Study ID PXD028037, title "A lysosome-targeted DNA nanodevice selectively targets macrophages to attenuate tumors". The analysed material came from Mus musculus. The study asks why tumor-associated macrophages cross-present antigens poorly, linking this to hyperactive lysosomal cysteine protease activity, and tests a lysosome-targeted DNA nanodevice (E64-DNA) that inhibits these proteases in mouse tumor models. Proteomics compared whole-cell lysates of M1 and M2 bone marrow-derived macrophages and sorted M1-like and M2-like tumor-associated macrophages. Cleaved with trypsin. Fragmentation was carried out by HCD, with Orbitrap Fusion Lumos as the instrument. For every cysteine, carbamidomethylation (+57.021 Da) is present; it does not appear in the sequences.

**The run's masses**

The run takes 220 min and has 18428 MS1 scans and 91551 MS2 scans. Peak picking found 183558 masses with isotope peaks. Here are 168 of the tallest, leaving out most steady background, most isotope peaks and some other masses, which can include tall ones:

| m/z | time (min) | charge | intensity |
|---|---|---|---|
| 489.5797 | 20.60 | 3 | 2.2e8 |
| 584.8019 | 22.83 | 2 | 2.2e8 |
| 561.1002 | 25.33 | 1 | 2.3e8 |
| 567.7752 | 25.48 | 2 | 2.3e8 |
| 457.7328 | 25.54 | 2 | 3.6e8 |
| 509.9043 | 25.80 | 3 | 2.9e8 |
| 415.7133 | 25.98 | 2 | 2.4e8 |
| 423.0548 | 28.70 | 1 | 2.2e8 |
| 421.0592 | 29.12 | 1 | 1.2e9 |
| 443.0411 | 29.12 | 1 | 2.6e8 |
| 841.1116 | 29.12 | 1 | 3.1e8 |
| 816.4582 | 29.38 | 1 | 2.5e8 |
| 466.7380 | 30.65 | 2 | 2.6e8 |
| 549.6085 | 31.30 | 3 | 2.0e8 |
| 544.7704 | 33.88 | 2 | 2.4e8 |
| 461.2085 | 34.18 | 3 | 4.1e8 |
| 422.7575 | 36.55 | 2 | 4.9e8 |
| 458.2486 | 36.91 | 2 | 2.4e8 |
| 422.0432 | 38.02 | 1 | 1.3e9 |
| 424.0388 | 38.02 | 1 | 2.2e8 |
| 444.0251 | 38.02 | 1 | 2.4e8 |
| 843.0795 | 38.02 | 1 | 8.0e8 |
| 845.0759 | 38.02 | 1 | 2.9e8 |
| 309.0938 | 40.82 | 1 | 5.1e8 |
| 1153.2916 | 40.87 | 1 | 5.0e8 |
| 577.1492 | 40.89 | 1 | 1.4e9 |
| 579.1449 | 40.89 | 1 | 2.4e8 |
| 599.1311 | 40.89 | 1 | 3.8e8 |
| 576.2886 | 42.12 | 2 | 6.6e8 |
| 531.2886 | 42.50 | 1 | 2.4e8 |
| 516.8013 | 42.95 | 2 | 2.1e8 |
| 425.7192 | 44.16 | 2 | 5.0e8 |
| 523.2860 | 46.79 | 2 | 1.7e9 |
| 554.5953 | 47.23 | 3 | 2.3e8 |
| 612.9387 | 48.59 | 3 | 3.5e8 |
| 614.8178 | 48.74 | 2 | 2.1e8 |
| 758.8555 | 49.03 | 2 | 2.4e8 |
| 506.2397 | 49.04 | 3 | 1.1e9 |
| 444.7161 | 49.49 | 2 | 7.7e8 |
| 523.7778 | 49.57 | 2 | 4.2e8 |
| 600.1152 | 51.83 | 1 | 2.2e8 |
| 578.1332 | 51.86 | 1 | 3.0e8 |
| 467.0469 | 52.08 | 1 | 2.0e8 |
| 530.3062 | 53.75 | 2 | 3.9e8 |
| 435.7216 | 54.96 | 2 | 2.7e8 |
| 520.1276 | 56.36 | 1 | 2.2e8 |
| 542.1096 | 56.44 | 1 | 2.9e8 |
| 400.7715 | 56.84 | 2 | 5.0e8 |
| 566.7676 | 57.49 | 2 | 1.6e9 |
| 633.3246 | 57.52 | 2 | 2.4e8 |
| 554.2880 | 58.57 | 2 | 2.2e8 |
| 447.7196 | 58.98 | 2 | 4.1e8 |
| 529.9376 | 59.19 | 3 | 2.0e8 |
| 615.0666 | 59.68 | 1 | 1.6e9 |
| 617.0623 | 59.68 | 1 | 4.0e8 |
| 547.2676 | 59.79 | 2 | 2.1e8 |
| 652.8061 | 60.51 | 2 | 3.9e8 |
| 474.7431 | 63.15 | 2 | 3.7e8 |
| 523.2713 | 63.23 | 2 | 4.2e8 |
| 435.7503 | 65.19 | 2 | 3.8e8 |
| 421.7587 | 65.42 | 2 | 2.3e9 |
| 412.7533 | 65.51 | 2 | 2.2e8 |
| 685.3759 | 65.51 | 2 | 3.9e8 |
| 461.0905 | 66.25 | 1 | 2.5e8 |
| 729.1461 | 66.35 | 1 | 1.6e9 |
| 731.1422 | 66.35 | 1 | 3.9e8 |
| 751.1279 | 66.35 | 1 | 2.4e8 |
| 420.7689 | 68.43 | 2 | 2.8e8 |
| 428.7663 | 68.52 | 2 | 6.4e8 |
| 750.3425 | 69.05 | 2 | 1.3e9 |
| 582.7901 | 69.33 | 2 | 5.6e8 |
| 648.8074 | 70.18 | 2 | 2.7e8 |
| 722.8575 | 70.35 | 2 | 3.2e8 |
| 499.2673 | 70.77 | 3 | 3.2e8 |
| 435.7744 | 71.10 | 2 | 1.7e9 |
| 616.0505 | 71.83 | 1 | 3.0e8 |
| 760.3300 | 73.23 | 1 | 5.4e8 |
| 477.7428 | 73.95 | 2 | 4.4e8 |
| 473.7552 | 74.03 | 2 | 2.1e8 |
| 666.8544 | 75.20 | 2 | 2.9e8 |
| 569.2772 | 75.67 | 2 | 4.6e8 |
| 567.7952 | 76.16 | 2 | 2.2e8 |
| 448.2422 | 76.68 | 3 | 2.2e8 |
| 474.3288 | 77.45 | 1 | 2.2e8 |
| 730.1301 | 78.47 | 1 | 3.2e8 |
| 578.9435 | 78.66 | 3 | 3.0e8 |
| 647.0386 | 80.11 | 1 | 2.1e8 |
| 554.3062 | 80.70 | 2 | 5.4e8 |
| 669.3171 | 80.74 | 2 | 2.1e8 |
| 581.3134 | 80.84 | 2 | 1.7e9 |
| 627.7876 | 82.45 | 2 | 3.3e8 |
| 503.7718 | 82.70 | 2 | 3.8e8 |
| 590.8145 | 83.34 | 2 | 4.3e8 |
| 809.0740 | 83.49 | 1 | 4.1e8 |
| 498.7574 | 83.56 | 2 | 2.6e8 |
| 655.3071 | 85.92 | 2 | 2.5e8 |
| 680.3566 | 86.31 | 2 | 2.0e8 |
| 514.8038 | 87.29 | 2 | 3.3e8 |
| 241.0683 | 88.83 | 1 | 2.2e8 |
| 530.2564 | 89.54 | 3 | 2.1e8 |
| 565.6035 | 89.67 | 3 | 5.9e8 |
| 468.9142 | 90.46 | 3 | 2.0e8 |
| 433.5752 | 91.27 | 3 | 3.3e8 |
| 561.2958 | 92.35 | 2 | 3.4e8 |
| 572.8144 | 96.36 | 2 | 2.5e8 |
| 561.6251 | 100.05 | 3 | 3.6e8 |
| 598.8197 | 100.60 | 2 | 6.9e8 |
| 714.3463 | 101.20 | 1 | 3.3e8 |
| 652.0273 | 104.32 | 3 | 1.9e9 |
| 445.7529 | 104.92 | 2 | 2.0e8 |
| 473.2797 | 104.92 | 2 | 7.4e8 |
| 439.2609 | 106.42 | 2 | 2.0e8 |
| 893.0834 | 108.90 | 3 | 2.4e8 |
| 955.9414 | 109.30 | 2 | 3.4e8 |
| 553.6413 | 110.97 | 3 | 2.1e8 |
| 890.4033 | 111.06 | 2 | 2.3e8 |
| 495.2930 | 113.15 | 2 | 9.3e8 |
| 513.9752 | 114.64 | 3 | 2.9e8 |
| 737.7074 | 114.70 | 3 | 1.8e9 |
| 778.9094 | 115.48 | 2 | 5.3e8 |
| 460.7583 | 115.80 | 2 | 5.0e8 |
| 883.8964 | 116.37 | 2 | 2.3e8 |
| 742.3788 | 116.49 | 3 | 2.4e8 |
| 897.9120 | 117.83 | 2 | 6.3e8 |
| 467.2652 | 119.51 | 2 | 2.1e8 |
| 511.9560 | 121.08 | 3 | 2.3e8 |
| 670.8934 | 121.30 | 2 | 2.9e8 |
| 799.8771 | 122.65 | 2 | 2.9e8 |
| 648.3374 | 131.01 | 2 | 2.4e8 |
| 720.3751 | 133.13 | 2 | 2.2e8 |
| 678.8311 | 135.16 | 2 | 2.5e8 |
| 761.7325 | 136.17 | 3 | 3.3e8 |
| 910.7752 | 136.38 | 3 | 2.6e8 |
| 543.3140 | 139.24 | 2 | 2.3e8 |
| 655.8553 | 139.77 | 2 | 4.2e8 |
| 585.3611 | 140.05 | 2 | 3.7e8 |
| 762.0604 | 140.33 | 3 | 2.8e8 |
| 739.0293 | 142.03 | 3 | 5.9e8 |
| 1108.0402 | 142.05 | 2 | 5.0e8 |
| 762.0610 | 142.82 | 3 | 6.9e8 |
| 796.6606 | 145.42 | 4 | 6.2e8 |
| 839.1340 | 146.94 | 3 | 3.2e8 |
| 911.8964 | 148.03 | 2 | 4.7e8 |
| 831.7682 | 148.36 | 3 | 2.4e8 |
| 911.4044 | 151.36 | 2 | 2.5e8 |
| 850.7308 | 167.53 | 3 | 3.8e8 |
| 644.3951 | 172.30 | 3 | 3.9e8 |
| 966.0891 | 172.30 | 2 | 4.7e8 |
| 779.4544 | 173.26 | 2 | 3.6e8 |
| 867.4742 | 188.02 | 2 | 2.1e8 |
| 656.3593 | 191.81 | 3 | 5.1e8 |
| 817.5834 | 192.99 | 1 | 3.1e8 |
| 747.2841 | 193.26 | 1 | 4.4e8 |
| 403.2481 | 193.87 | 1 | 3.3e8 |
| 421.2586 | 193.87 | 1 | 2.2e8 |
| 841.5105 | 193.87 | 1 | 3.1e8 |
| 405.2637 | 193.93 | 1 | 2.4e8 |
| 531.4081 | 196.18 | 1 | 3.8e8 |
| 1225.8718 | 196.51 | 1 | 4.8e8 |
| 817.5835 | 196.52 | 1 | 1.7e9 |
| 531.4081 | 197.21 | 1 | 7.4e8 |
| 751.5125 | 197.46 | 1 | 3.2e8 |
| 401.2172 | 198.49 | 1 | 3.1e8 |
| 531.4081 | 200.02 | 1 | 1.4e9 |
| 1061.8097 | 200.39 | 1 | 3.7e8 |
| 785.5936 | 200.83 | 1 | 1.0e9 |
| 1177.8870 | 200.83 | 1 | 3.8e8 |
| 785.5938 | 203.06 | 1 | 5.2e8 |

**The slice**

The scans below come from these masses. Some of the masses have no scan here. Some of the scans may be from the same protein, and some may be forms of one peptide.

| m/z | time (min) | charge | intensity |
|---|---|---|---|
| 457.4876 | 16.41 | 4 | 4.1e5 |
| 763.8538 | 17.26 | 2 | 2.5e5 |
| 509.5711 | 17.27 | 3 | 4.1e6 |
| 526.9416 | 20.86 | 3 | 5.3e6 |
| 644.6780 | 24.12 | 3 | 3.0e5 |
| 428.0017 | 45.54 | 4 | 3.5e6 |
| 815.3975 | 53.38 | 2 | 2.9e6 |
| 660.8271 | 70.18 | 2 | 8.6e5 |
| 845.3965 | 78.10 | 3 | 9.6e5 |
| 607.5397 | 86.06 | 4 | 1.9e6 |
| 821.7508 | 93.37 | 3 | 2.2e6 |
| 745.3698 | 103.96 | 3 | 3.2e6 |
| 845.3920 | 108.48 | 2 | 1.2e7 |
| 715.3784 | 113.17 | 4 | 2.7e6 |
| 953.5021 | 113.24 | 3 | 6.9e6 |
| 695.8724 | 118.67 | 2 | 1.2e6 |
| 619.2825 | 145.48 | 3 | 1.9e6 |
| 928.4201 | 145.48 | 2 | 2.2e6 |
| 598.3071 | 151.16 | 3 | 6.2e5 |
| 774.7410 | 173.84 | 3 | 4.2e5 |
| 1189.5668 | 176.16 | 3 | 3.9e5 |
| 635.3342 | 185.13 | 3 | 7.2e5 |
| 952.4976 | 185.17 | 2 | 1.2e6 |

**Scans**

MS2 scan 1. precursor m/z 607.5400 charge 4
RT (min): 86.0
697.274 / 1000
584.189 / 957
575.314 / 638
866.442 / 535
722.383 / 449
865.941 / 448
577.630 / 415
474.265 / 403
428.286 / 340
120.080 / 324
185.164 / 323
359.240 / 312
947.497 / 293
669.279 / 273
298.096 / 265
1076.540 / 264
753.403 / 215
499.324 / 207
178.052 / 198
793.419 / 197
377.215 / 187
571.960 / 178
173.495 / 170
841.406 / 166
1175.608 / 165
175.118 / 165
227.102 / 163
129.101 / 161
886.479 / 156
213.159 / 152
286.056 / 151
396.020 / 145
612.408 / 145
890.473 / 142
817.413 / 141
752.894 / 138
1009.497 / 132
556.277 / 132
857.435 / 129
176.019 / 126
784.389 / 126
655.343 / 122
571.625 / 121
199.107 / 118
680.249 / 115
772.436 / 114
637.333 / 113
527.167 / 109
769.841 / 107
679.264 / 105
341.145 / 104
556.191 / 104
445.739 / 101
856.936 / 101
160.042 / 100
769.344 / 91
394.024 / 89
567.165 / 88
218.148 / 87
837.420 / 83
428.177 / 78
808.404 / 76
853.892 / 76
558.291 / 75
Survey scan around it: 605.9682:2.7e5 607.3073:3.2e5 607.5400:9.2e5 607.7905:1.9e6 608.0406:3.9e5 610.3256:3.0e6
Peptide: HCNN(deam)GIPENSKVEGPAFTDAIR
Probability correct: 65%
Next best: HCN(deam)NGIPENSKVEGPAFTDAIR (30%)
Source protein: Protein Niban 2 (Niban2, Q8R1F1)
Ions assigned (best match):
697.274  b6+
584.189  b5+
575.314  y5+
866.442  y16++ M+1
722.383  y6+
865.941  y16++
577.630  y16+++
474.265  y4+
120.080  imm(F)
359.240  y3+
947.497  y9+
669.279  a6+
298.096  b2+
1076.540  y10+
793.419  y7+
1175.608  y11+
175.118  y1+
227.102  internal-PE
890.473  y8+
817.413  y15++
752.894  y14++
556.277  internal-PENSK
857.435  y16-NH3++
655.343  internal-PENSKV
199.107  internal-PE-CO
680.249  b6-NH3+
527.167  b4+
769.841  b14++ M+1
679.264  b6-H2O+
341.145  internal-PEN
556.191  a5+
445.739  y8++
856.936  y16-H2O++
769.344  b14++
567.165  b5-NH3+
428.177  internal-PENS
808.404  y15-H2O++
558.291  y5-NH3+

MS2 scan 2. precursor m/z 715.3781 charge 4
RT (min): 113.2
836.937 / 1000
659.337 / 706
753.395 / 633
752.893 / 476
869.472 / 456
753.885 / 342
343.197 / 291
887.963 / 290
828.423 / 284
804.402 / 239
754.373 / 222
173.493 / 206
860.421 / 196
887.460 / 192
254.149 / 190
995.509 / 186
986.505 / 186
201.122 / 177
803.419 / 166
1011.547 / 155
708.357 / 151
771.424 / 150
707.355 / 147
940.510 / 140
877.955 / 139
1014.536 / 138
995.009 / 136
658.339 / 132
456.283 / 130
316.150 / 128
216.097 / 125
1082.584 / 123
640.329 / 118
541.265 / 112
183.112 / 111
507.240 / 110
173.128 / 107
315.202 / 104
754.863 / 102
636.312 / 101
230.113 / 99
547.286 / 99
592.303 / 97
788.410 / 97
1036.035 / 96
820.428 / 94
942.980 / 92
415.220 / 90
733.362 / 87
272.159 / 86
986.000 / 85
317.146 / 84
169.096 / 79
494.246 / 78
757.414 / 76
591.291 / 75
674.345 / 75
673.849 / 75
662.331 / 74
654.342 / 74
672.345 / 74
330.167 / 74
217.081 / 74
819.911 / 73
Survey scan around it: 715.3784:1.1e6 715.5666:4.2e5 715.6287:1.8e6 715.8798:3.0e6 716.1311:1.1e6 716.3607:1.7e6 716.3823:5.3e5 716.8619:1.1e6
Peptide: LSAAISEVVSQTPAPSTHAAAPLPGTEQK
Probability correct: 99%
Source protein: Calpastatin (Cast, P51125)
Ions assigned:
836.937  y17++
659.337  y6+
753.395  y15++ M+1
752.893  y15++
869.472  y8+
343.197  b4+
887.963  y18++ M+1
828.423  y17-NH3++
887.460  y18++
254.149  b3-H2O+
995.509  b21++
986.505  b21-H2O++
201.122  b2+
1011.547  y10+
771.424  b8+
940.510  y9+
995.009  y20++
456.283  b5+
316.150  internal-SEV
216.097  internal-SQ
1082.584  y11+
183.112  b2-H2O+
173.128  a2+
315.202  a4+
230.113  internal-QT
788.410  y16++
1036.035  y21-NH3++
942.980  y19-NH3++
415.220  internal-SEVV
272.159  b3+
986.000  y20-H2O++
317.146  internal-SQT
169.096  internal-PA
591.291  internal-PAPSTH
654.342  b7-H2O+
330.167  y6++
217.081  internal-SE

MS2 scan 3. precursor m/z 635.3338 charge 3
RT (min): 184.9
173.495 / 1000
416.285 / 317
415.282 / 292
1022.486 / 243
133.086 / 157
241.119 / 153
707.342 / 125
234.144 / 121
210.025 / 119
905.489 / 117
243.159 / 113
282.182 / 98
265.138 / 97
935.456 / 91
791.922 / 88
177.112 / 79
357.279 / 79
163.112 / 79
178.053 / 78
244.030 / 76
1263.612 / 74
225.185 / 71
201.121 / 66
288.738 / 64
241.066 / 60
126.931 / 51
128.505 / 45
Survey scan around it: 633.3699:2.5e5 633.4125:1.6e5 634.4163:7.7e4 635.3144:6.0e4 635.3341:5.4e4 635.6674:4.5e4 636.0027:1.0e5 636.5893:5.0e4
Peptide: VTVPLMGAISDLCEALSK
Probability correct: 90%
Source protein: Ubiquitin carboxyl-terminal hydrolase 4 (Usp4, P35123)
Ions assigned:
1022.486  y9+
707.342  y6+
234.144  y2+
282.182  b3-H2O+
935.456  y8+
1263.612  y12+
201.121  b2+

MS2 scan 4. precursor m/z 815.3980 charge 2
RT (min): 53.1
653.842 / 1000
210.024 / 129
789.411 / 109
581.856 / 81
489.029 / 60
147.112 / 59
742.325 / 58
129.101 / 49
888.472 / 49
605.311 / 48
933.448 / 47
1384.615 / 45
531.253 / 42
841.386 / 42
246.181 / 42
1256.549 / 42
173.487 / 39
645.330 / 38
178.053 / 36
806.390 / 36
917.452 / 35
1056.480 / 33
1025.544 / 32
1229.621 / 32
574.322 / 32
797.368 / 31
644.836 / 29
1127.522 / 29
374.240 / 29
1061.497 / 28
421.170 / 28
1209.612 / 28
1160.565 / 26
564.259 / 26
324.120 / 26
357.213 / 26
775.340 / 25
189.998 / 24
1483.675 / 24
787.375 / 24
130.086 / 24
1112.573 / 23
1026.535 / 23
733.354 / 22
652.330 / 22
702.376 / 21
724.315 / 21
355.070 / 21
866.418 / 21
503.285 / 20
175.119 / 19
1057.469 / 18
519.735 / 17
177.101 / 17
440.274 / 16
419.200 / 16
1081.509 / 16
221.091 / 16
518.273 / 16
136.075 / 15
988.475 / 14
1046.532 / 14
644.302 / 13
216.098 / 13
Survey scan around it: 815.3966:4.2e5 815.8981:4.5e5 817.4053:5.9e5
Peptide: (pyro)-QPDPPSHVSQAEQVK
Probability correct: 99%
Source protein: Calpastatin (Cast, P51125)
Ions assigned:
653.842  y12++
789.411  y7+
147.112  y1+
742.325  b7+
129.101  y1-H2O+
888.472  y8+
605.311  y11++
1384.615  b13+
841.386  b8+
246.181  y2+
1256.549  b12+
645.330  y12-NH3++
806.390  prec-H2O++
1056.480  b10+
1025.544  y9+
574.322  y5+
644.836  y12-H2O++
1127.522  b11+
374.240  y3+
421.170  b4+
1209.612  y11+
564.259  b11++
324.120  b3+
357.213  y3-NH3+
1483.675  b14+
130.086  y1-NH3+
1112.573  y10+
702.376  y6+
724.315  b7-H2O+
503.285  y4+
519.735  b10-H2O++
518.273  internal-PPSHV
216.098  internal-SQ

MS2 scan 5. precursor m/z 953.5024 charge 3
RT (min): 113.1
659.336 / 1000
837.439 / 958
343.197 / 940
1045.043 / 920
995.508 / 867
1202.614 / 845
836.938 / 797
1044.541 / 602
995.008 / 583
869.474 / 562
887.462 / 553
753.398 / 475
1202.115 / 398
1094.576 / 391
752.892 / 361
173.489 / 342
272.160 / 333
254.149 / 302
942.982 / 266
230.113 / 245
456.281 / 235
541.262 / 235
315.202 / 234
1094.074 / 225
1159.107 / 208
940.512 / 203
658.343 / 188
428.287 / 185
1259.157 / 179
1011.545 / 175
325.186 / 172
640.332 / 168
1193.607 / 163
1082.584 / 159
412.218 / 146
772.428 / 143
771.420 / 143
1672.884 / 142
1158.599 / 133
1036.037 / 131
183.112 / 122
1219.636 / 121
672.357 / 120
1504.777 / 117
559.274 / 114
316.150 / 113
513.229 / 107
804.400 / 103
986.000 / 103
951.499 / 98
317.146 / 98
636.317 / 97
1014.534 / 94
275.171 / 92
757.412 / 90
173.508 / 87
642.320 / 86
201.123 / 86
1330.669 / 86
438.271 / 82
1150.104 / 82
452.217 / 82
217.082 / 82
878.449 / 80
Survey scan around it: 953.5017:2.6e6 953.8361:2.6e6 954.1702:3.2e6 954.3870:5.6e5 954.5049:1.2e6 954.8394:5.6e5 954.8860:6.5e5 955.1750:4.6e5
The same neutral mass as scan 2, in a different charge state and at about the same time. Shared peaks include scan 2's y8+, y9+, y10+, y11+, y15++, y17++, y18++ and y20++.
Peptide: LSAAISEVVSQTPAPSTHAAAPLPGTEQK
Probability correct: 99%
Source protein: Calpastatin (Cast, P51125)
Ions assigned:
659.336  y6+
837.439  y17++ M+1
343.197  b4+
1045.043  y21++ M+1
995.508  b21++
1202.614  y12-NH3+
836.938  y17++
1044.541  y21++
995.008  y20++
869.474  y8+
887.462  y18++
753.398  y15++ M+1
1202.115  y24++
1094.576  y22++ M+1
752.892  y15++
272.160  b3+
254.149  b3-H2O+
942.982  y19-NH3++
230.113  internal-QT
456.281  b5+
315.202  a4+
1094.074  y22++
1159.107  y23++ M+1
940.512  y9+
428.287  a5+
1011.545  y10+
325.186  b4-H2O+
1193.607  y24-NH3++
1082.584  y11+
772.428  y7+
771.420  b8+
1672.884  y17+
1158.599  y23++
1036.037  y21-NH3++
183.112  b2-H2O+
1219.636  y12+
672.357  b7+
1504.777  y15+
316.150  internal-SEV
513.229  internal-PGTEQ
986.000  y20-H2O++
951.499  y19++
317.146  internal-SQT
275.171  y2+
642.320  y6-NH3+
201.123  b2+
438.271  b5-H2O+
217.082  internal-SE
878.449  y18-H2O++

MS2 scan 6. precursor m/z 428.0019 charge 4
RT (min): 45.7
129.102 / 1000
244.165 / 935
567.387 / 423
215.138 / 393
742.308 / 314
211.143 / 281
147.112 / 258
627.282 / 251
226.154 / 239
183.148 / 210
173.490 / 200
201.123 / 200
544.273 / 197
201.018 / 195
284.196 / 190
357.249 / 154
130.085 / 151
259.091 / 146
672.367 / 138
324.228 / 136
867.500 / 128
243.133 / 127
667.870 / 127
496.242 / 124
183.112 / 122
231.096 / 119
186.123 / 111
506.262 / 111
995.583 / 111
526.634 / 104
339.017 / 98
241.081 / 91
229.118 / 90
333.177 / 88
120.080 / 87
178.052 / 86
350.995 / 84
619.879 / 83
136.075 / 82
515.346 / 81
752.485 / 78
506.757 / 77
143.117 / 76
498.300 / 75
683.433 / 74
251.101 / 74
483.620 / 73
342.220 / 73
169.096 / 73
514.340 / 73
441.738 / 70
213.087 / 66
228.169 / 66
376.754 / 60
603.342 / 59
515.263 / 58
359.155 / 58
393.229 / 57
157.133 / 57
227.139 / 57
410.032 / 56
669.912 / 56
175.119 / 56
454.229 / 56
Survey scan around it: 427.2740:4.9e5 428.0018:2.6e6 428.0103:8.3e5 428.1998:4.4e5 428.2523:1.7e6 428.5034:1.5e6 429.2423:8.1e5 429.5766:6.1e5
Peptide: LEEVKDKDGKPLLPK
Probability correct: 99%
Source protein: Calpastatin (Cast, P51125)
Ions assigned:
129.102  y1-H2O+
244.165  y2+
567.387  y5+
215.138  a2+
147.112  y1+
226.154  y2-H2O+
284.196  y5++
357.249  y3+
130.085  y1-NH3+
324.228  internal-PLL
243.133  b2+
667.870  b12-H2O++
619.879  y11++
376.754  y7++
359.155  internal-DKD
227.139  y2-NH3+

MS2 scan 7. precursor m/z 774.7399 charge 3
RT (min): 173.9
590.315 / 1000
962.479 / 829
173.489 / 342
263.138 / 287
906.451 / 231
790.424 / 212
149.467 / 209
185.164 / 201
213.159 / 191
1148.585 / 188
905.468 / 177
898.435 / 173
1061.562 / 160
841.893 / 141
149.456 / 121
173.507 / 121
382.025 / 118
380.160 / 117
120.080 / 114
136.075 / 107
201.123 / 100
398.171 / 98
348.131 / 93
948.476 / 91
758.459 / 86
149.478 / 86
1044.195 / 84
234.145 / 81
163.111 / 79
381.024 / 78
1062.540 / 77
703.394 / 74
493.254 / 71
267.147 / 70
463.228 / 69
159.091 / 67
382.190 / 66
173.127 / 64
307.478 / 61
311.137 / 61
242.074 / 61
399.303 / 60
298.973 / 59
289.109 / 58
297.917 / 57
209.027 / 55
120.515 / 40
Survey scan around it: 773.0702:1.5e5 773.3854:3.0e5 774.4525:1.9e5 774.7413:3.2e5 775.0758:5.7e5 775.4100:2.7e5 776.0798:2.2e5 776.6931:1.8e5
Peptide: VLTSVDQYLELVGN(deam)SLPGTTSK
Probability correct: 98%
Source protein: Protein Niban 2 (Niban2, Q8R1F1)
Ions assigned:
590.315  y6+
962.479  y10+
906.451  b8+
790.424  y8+
185.164  a2+
213.159  b2+
1148.585  b10+
905.468  y9+
1061.562  y11+
136.075  imm(Y)
201.123  internal-SL
234.145  y2+
703.394  y7+
493.254  y5+
173.127  internal-SL-CO

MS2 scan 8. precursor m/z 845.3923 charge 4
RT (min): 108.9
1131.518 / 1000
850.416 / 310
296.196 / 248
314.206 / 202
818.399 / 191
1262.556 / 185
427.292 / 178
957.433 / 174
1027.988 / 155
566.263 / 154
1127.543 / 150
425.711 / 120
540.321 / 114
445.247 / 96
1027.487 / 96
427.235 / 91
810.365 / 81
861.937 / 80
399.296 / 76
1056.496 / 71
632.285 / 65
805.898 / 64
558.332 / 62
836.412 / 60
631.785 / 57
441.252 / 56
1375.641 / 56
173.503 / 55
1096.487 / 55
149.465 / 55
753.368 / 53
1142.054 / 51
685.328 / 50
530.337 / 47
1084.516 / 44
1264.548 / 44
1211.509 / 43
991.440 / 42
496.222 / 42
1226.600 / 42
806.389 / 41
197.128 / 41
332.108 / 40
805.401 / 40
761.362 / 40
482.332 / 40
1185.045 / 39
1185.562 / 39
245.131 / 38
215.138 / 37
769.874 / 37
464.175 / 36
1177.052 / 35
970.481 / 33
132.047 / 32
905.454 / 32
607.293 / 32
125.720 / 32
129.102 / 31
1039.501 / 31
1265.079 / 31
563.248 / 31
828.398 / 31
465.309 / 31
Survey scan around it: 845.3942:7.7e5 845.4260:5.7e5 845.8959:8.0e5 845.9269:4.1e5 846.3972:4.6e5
Peptide: KTEKPDQDRDPIDALSEDLDSCPSTTETSK
Probability correct: 90%
Source protein: Calpastatin (Cast, P51125)
Ions assigned:
850.416  y8+
1027.988  b18++ M+1
425.711  y8++
1027.487  b18++
861.937  b15++
805.898  b14++ M+1
753.368  y7+
685.328  b18+++
805.401  b14++
761.362  b20+++
1185.045  b21++
769.874  b13++
905.454  b16++
607.293  b10++
129.102  y1-H2O+
1265.079  b22++
Looks chimeric with: LTVLMPTDPEEASASK, 2+, precursor 844.92. Ions: b2+ 215.138, b3+ 314.206, b4+ 427.292, b5+ 558.332, y11+ 1131.518, b11+ 1226.600, y12+ 1262.556, y13+ 1375.641

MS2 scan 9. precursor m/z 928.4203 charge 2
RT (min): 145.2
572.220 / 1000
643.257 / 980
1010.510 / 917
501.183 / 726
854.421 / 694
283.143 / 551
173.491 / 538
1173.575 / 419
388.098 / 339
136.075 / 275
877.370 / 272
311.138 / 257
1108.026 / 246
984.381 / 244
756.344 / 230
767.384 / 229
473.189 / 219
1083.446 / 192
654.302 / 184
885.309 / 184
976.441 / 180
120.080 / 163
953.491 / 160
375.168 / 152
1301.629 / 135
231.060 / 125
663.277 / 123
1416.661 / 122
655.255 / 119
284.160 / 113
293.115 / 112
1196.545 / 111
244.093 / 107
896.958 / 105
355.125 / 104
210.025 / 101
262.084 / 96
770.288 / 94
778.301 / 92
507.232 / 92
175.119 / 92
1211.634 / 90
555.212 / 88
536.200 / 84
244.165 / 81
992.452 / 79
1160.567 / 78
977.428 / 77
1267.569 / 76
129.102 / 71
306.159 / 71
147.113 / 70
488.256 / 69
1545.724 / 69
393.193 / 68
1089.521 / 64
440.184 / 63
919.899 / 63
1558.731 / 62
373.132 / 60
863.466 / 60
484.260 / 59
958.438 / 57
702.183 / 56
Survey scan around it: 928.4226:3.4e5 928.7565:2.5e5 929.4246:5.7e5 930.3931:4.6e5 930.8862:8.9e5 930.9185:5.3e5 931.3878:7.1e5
Peptide: FYEDQYGVSLFNSMR
Probability correct: 99%
Source protein: Protein Niban 2 (Niban2, Q8R1F1)
Ions assigned:
1010.510  y9+
854.421  y7+
283.143  a2+
1173.575  y10+
136.075  imm(Y)
311.138  b2+
767.384  y6+
654.302  y5+
120.080  imm(F)
953.491  y8+
1301.629  y11+
1416.661  y12+
507.232  y4+
175.119  y1+
555.212  b4+
536.200  internal-YEDQ
306.159  y2+
1545.724  y13+
393.193  y3+
440.184  b3+
919.899  prec-NH3++

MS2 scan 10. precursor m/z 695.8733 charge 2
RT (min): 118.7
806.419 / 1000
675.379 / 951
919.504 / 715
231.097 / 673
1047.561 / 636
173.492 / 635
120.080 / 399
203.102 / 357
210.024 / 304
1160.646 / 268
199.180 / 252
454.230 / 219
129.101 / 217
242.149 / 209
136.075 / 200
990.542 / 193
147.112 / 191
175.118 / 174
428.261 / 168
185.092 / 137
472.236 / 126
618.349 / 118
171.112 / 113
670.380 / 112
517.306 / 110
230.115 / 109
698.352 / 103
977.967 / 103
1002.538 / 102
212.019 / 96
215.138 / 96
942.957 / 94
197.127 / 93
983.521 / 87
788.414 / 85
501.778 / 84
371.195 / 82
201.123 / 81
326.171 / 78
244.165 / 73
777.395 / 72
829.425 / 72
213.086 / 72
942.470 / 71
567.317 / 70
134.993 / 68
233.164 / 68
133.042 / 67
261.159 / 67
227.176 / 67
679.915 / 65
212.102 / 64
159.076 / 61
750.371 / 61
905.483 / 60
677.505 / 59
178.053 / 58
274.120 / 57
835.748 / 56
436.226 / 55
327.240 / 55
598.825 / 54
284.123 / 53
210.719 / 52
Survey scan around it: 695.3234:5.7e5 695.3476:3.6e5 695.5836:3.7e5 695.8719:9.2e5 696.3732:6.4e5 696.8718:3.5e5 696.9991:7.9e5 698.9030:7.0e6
Peptide: TELGALMGTTLQR
Probability correct: 99%
Source protein: Ubiquitin carboxyl-terminal hydrolase 4 (Usp4, P35123)
Ions assigned:
806.419  y7+
675.379  y6+
919.504  y8+
231.097  b2+
1047.561  y10+
203.102  a2+
1160.646  y11+
454.230  b5-H2O+
242.149  internal-LQ
990.542  y9+
175.118  y1+
472.236  b5+
618.349  y5+
171.112  internal-LG
517.306  y4+
698.352  b7-H2O+
215.138  internal-TL
197.127  internal-TL-H2O
788.414  y7-H2O+
371.195  internal-ELGA
326.171  b3-H2O+
213.086  b2-H2O+
567.317  b6-H2O+
159.076  internal-GT

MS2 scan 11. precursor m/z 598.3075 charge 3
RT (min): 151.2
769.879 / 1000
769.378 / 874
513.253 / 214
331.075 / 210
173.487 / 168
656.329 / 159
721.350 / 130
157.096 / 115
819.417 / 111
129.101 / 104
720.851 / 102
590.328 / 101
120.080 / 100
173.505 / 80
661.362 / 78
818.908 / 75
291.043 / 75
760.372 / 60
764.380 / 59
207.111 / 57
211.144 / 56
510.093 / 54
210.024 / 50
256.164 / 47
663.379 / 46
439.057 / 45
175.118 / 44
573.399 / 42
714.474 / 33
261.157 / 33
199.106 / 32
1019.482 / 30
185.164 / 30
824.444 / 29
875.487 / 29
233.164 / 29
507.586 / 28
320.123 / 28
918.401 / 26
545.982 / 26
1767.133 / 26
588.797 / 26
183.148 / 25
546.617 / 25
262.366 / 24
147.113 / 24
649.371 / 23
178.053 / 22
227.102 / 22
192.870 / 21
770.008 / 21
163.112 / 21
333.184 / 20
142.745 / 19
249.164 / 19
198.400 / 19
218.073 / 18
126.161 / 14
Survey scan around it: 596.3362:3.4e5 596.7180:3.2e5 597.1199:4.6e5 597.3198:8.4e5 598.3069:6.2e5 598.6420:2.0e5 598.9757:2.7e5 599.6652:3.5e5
Peptide: GVVPEDAVETLAGSLGTR and a sodium ion in place of a proton (+21.982 Da), position not fixed by the fragments
Probability correct: 90%
Source protein: Calpastatin (Cast, P51125)
Ions assigned:
769.879  y15++ M+1
769.378  y15++
513.253  y15+++
656.329  y13++
721.350  y14++ M+1
157.096  b2+
819.417  y16++ M+1
129.101  a2+
720.851  y14++
590.328  y6+
661.362  y7+
818.908  y16++
760.372  y15-H2O++
256.164  b3+
175.118  y1+
1019.482  b10+
875.487  y9+
918.401  b9+
333.184  y3+

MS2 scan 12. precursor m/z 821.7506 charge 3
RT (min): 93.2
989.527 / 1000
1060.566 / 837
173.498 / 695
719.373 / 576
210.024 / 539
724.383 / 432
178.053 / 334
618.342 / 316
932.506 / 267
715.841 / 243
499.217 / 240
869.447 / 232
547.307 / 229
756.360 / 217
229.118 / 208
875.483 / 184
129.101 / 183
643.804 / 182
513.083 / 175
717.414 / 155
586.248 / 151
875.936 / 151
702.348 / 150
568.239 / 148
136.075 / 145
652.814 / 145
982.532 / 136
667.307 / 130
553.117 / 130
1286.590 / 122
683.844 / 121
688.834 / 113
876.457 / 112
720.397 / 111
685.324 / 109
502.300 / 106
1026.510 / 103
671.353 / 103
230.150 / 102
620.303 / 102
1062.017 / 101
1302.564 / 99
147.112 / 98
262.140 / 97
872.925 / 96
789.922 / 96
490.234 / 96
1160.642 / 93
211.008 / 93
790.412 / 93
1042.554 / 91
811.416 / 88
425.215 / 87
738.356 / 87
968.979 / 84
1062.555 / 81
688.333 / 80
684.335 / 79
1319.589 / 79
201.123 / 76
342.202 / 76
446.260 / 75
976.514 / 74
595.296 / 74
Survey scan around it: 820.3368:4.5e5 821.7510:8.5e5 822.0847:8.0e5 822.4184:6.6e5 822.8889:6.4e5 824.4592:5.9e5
Peptide: TKFQDVPSAGGESVAGGGTVATALDK
Probability correct: 99%
Source protein: Calpastatin (Cast, P51125)
Ions assigned:
989.527  y11+
1060.566  y12+
719.373  b6+
618.342  y6+
932.506  y10+
499.217  internal-PSAGGE
547.307  y5+
229.118  internal-LD
875.483  y9+
129.101  y1-H2O+
643.804  b13-H2O++
717.414  y7+
702.348  b14++
652.814  b13++
1286.590  b13-H2O+
230.150  b2+
620.303  b5+
147.112  y1+
262.140  y2+
1042.554  y12-H2O+
201.123  internal-TV
446.260  y4+

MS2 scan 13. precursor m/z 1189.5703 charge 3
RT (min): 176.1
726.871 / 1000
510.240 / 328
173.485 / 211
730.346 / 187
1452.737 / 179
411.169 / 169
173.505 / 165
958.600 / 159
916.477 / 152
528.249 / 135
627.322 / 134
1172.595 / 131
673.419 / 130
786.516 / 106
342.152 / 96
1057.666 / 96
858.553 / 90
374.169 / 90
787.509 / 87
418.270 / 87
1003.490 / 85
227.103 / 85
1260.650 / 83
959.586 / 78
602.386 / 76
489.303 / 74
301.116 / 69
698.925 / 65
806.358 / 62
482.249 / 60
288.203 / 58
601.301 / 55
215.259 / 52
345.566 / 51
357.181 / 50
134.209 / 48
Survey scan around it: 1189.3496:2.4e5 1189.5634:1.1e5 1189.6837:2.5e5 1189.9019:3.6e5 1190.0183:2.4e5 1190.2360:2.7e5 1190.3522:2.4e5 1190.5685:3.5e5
Peptide: (pyro)-QVMSVVQDEESGLPFEAGVEPPSPASPDSVTELR
Probability correct: 60%
Source protein: Protein Niban 2 (Niban2, Q8R1F1), if the peptide is right
Ions assigned:
726.871  y14++
510.240  b5-H2O+
1452.737  y14+
411.169  b4-H2O+
916.477  y8+
528.249  b5+
627.322  b6+
342.152  b3+
374.169  internal-PFE
1003.490  y9+
227.103  internal-EP
288.203  y2+
601.301  internal-PFEAGV

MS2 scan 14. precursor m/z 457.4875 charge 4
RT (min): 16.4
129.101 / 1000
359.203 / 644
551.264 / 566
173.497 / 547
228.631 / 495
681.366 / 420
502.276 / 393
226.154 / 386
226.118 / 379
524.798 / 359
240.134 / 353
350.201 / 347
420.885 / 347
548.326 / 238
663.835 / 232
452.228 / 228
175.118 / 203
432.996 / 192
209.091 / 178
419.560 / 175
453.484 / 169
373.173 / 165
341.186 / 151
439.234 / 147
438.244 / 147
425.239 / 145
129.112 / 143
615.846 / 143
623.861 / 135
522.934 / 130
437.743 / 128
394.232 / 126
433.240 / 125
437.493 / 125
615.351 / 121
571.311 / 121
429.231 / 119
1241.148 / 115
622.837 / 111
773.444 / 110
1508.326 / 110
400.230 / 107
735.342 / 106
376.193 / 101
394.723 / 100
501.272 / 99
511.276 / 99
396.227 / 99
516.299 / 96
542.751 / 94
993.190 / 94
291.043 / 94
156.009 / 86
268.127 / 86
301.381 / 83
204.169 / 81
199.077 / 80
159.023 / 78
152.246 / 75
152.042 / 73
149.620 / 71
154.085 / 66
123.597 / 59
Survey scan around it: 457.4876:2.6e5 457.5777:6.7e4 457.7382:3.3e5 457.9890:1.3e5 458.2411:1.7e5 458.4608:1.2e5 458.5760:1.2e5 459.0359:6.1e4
Peptide: DKEKPKPRS(ph)PQPPSR
Probability correct: 95%
Source protein: Zinc finger CCCH domain-containing protein 18 (Zc3h18, Q0P678)
Ions assigned:
359.203  y3+
551.264  y9++
228.631  y4++
681.366  y6+
502.276  y9-H3PO4++
226.118  b2-H2O+
524.798  b9-H3PO4++
663.835  y11++
175.118  y1+
432.996  prec-H3PO4++++
373.173  b3+
341.186  y6++
439.234  y4-NH3+
438.244  y4-H2O+
129.112  imm(R)
571.311  y14+++
501.272  b4+
542.751  y9-NH3++

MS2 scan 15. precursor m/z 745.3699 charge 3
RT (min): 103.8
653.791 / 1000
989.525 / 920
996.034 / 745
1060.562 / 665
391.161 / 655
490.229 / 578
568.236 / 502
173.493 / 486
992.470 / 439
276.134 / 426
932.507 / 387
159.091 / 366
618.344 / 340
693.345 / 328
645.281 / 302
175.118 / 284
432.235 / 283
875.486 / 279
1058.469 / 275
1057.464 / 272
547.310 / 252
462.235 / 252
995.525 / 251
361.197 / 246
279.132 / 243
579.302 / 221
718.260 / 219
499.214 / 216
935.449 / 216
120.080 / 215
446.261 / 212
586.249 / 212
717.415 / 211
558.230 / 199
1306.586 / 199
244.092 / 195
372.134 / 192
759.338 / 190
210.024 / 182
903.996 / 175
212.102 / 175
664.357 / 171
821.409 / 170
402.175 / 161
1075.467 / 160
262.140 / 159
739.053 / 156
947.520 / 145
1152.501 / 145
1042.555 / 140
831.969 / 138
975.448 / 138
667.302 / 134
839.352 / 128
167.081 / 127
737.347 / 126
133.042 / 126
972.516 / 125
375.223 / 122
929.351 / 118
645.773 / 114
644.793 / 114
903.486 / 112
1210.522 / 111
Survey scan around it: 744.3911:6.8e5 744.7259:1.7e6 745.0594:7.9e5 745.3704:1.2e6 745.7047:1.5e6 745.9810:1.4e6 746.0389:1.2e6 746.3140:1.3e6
Against scan 12, the neutral mass is about 229.14 Da lighter. The peaks in common include that scan's y4+, y5+, y6+, y7+, y9+, y10+, y11+ and y12+. Shifted by that mass: scan 12's b5+ to 391.161 (b3+ here), b6+ to 490.229 (b4+ here).
Peptide: FQDVPSAGGESVAGGGTVATALDK
Probability correct: 99%
Source protein: Calpastatin (Cast, P51125)
Ions assigned:
989.525  y11+
1060.562  y12+
391.161  b3+
490.229  b4+
276.134  b2+
932.507  y10+
618.344  y6+
875.486  y9+
1058.469  b11-H2O+ M+1
1057.464  b11-H2O+
547.310  y5+
462.235  a4+
499.214  internal-PSAGGE
120.080  imm(F)
446.261  y4+
717.415  y7+
1075.467  b11+
262.140  y2+
1042.555  y12-H2O+
375.223  y3+
Looks chimeric with: AGDWQCPNPGCGNQNFAWR, 3+, precursor 745.65. Ions: y1+ 175.118, b3+ 244.092, y2+ 361.197, y3+ 432.235, b5+ 558.230, y4+ 579.302, y5+ 693.345, b6+ 718.260, y6+ 821.409, b8+ 929.351, y7+ 935.449, y8+ 992.470, y9+ 1152.501

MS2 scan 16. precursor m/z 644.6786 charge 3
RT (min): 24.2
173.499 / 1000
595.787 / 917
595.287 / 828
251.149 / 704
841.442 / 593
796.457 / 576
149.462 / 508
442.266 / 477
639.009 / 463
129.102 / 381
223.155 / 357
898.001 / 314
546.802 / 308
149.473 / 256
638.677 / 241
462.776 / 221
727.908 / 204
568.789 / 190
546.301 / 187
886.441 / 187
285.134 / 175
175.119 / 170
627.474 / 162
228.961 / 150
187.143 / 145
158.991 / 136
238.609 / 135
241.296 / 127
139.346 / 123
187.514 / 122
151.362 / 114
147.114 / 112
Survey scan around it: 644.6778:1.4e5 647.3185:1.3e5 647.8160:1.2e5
Peptide: HLLDNDGKDKPEKPPTK
Probability correct: 90%
Source protein: Calpastatin (Cast, P51125)
Ions assigned:
251.149  b2+
841.442  y15++
796.457  y7+
442.266  y4+
639.009  prec-NH3+++
129.102  y1-H2O+
223.155  a2+
898.001  y16++
638.677  prec-H2O+++
462.776  y8++
568.789  b10++
147.114  y1+

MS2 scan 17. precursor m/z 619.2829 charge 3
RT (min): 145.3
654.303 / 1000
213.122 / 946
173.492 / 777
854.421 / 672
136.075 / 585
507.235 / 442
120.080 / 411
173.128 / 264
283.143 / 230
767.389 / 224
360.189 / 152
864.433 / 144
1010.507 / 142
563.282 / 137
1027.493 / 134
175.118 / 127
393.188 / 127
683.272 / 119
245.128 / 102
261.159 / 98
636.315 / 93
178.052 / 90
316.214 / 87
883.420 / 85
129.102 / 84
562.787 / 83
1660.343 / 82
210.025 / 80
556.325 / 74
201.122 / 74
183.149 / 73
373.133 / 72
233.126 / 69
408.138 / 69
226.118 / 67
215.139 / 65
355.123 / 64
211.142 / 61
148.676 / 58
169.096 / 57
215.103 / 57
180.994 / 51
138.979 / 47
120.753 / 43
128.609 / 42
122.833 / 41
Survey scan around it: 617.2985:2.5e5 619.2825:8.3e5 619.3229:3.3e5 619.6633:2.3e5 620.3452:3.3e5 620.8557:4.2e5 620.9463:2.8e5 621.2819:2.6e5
The same neutral mass as scan 9, in a different charge state and at about the same time. Shared peaks include that scan's y1+, y3+, y4+, y5+, y6+, y7+ and y9+.
Peptide: FYEDQYGVSLFNSMR
Probability correct: 99%
Source protein: Protein Niban 2 (Niban2, Q8R1F1)
Ions assigned:
654.303  y5+
854.421  y7+
136.075  imm(Y)
507.235  y4+
120.080  imm(F)
173.128  internal-SL-CO
283.143  a2+
767.389  y6+
1010.507  y9+
175.118  y1+
393.188  y3+
683.272  b5+
261.159  internal-LF
201.122  internal-SL
373.133  internal-EDQ
408.138  internal-YED
355.123  internal-EDQ-H2O

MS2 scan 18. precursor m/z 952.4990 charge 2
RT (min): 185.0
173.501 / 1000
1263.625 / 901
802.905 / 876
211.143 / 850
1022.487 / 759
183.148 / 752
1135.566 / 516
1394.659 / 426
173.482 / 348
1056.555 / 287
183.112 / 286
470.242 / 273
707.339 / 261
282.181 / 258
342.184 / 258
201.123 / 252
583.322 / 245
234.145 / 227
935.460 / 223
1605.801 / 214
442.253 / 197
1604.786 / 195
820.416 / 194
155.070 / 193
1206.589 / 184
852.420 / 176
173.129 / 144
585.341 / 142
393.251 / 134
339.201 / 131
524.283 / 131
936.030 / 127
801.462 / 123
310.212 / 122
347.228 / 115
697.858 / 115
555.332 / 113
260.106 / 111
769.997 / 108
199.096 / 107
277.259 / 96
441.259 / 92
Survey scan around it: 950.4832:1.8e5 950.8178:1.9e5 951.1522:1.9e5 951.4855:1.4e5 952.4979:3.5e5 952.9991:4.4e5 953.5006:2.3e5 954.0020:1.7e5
Same neutral mass as scan 3, at another charge and at about the same time. Recurring here: scan 3's b2+, y2+, y6+, y8+, y9+ and y12+.
Peptide: VTVPLMGAISDLCEALSK
Probability correct: 99%
Source protein: Ubiquitin carboxyl-terminal hydrolase 4 (Usp4, P35123)
Ions assigned:
1263.625  y12+
802.905  y15++
211.143  internal-PL
1022.487  y9+
183.148  internal-PL-CO
1135.566  y10+
1394.659  y13+
183.112  b2-H2O+
470.242  internal-PLMGA
707.339  y6+
282.181  b3-H2O+
342.184  internal-PLM
201.123  b2+
234.145  y2+
935.460  y8+
1605.801  y15+ M+1
1604.786  y15+
820.416  y7+
1206.589  y11+
173.129  a2+
310.212  internal-VPL
347.228  y3+
260.106  internal-MGA

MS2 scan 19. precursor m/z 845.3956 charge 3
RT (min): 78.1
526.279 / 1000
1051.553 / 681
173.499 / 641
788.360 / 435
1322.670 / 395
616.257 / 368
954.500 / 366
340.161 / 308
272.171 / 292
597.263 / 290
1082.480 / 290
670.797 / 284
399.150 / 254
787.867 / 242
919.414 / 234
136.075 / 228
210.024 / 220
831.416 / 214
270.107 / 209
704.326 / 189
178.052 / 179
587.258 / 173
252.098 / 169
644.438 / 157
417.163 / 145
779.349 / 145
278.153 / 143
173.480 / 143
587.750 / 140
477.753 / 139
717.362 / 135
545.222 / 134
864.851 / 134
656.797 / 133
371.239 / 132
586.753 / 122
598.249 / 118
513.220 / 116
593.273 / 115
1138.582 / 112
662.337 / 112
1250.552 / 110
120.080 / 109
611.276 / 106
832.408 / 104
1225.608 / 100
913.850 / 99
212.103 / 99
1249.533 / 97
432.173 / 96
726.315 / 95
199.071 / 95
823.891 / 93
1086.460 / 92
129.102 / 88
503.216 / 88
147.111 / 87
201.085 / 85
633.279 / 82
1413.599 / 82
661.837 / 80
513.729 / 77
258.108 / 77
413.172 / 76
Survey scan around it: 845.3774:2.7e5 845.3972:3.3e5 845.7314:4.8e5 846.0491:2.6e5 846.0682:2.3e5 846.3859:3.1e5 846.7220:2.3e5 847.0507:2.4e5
Peptide: (ac)-ASSEQAEQPNQPSSPPGSENVVPR
Probability correct: 99%
Source protein: Peroxisomal membrane protein PEX14 (Pex14, Q9R0A0)
Ions assigned:
526.279  y10++
1051.553  y10+
1322.670  y13+
616.257  b6+
954.500  y9+
340.161  internal-QPN
272.171  y2+
399.150  b4-H2O+
831.416  y16++
270.107  b3-H2O+
417.163  b4+
477.753  y9++
545.222  b5+
371.239  y3+
598.249  b6-H2O+
1138.582  y11+
662.337  y13++ M+1
611.276  internal-PNQPSS
1225.608  y12+
212.103  internal-PN
432.173  internal-SSEQ
201.085  b2+
661.837  y13++
258.108  internal-EQ

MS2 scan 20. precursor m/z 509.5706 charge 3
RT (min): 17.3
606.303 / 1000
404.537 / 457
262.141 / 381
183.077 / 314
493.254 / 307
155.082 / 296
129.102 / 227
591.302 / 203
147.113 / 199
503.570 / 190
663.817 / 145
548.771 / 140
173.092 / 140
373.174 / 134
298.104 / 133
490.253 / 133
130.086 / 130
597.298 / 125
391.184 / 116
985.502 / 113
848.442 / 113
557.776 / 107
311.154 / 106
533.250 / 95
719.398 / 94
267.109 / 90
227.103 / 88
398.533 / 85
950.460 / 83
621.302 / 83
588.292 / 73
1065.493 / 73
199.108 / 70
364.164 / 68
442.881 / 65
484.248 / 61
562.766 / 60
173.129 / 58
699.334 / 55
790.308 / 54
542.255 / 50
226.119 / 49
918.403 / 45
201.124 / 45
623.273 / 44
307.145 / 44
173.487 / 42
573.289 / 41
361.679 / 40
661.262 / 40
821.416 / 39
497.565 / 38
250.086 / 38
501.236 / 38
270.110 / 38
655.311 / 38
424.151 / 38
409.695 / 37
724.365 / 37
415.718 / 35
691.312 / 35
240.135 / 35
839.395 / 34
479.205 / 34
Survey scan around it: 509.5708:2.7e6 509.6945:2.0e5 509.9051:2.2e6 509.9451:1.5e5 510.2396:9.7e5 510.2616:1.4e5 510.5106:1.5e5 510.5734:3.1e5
Peptide: EADPEHEKTVEDK
Probability correct: 99%
Source protein: Calpastatin (Cast, P51125)
Ions assigned:
606.303  y10++
404.537  y10+++
262.141  y2+
183.077  b2-H2O+
493.254  y8++
129.102  y1-H2O+
591.302  y5+
147.113  y1+
503.570  prec-H2O+++
663.817  y11++
548.771  y9-H2O++
173.092  a2+
373.174  y3-H2O+
298.104  b3-H2O+
490.253  y4+
130.086  y1-NH3+
597.298  y10-H2O++
391.184  y3+
985.502  y8+
848.442  y7+
557.776  y9++
719.398  y6+
267.109  internal-EH
227.103  internal-PE
621.302  internal-PEHEK
199.108  internal-PE-CO
364.164  internal-PEH
442.881  y11+++
484.248  y8-H2O++
173.129  internal-TV-CO
699.334  y12++
790.308  b7-H2O+
918.403  b8-H2O+
201.124  internal-TV
573.289  y5-H2O+
661.262  b6-H2O+
415.718  y7-H2O++

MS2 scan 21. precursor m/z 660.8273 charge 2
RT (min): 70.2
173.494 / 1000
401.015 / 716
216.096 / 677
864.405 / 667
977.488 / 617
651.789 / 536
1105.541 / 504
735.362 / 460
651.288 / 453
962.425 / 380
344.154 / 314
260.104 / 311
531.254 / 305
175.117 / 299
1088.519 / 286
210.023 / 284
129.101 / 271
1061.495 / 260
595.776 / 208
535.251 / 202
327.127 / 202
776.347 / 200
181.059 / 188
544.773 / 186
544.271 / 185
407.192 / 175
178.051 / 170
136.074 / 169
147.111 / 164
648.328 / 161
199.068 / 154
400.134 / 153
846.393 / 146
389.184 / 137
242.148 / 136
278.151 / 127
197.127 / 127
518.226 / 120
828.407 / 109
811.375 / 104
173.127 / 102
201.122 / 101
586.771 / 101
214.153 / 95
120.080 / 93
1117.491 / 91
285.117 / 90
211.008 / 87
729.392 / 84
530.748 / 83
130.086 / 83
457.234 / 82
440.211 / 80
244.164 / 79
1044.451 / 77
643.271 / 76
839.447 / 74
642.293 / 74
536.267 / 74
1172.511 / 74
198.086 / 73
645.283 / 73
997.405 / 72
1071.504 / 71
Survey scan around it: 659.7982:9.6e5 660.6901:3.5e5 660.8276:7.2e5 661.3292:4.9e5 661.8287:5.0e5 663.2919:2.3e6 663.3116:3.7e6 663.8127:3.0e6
Peptide: SQQLESLQEMK
Probability correct: 99%
Source protein: Rab GTPase-binding effector protein 1 (Rabep1, O35551)
Ions assigned:
216.096  b2+
864.405  y7+
977.488  y8+
1105.541  y9+
735.362  y6+
344.154  b3+
1088.519  y9-NH3+
129.101  y1-H2O+
535.251  y4+
327.127  b3-NH3+
544.773  y9-H2O++ M+1
544.271  y9-H2O++
407.192  y3+
147.111  y1+
648.328  y5+
199.068  b2-NH3+
846.393  y7-H2O+
389.184  y3-H2O+
242.148  internal-QL
278.151  y2+
518.226  y4-NH3+
173.127  internal-SL-CO
201.122  internal-SL
214.153  internal-QL-CO
130.086  y1-NH3+
457.234  b4+
440.211  b4-NH3+
198.086  b2-H2O+

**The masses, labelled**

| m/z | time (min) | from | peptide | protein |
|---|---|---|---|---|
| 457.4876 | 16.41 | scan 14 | DKEKPKPRS(ph)PQPPSR | Zc3h18 |
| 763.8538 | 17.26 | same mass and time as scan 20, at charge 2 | EADPEHEKTVEDK | Cast |
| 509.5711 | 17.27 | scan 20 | EADPEHEKTVEDK | Cast |
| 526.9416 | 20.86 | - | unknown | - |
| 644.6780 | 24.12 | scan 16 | HLLDNDGKDKPEKPPTK | Cast |
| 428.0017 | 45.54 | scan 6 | LEEVKDKDGKPLLPK | Cast |
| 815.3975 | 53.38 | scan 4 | (pyro)-QPDPPSHVSQAEQVK | Cast |
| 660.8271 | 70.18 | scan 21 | SQQLESLQEMK | Rabep1 |
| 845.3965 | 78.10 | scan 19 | (ac)-ASSEQAEQPNQPSSPPGSENVVPR | Pex14 |
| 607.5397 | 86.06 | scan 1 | HCNN(deam)GIPENSKVEGPAFTDAIR (site uncertain) | Niban2 |
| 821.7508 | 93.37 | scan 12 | TKFQDVPSAGGESVAGGGTVATALDK | Cast |
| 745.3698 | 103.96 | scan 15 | FQDVPSAGGESVAGGGTVATALDK | Cast |
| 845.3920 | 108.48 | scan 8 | KTEKPDQDRDPIDALSEDLDSCPSTTETSK | Cast |
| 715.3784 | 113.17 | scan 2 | LSAAISEVVSQTPAPSTHAAAPLPGTEQK | Cast |
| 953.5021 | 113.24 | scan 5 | LSAAISEVVSQTPAPSTHAAAPLPGTEQK | Cast |
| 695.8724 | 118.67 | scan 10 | TELGALMGTTLQR | Usp4 |
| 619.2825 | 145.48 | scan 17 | FYEDQYGVSLFNSMR | Niban2 |
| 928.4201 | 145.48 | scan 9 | FYEDQYGVSLFNSMR | Niban2 |
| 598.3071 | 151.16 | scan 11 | GVVPEDAVETLAGSLGTR, carrying a sodium ion in place of a proton (+21.982 Da) at an undetermined site | Cast |
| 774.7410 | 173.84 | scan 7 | VLTSVDQYLELVGN(deam)SLPGTTSK | Niban2 |
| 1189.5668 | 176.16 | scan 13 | (pyro)-QVMSVVQDEESGLPFEAGVEPPSPASPDSVTELR (uncertain) | Niban2, if the peptide is right |
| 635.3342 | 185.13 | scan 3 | VTVPLMGAISDLCEALSK | Usp4 |
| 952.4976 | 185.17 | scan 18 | VTVPLMGAISDLCEALSK | Usp4 |

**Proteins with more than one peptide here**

- Scans 1, 7, 9 and 17: 3 peptides of Protein Niban 2 (Niban2, Q8R1F1). These scans cover residues 31-45, 124-145 and 193-214 of its 749 residues. Scan 13 may belong here too.
- Scans 2, 4, 5, 6, 8, 11, 12, 15, 16 and 20: 9 peptides of Calpastatin (Cast, P51125). These scans cover residues 179-204, 382-396, 505-535, 561-575, 613-641 and 698-744 of its 788 residues.
- Scans 3, 10 and 18: 2 peptides of Ubiquitin carboxyl-terminal hydrolase 4 (Usp4, P35123). These scans cover residues 18-30 and 507-524 of its 962 residues.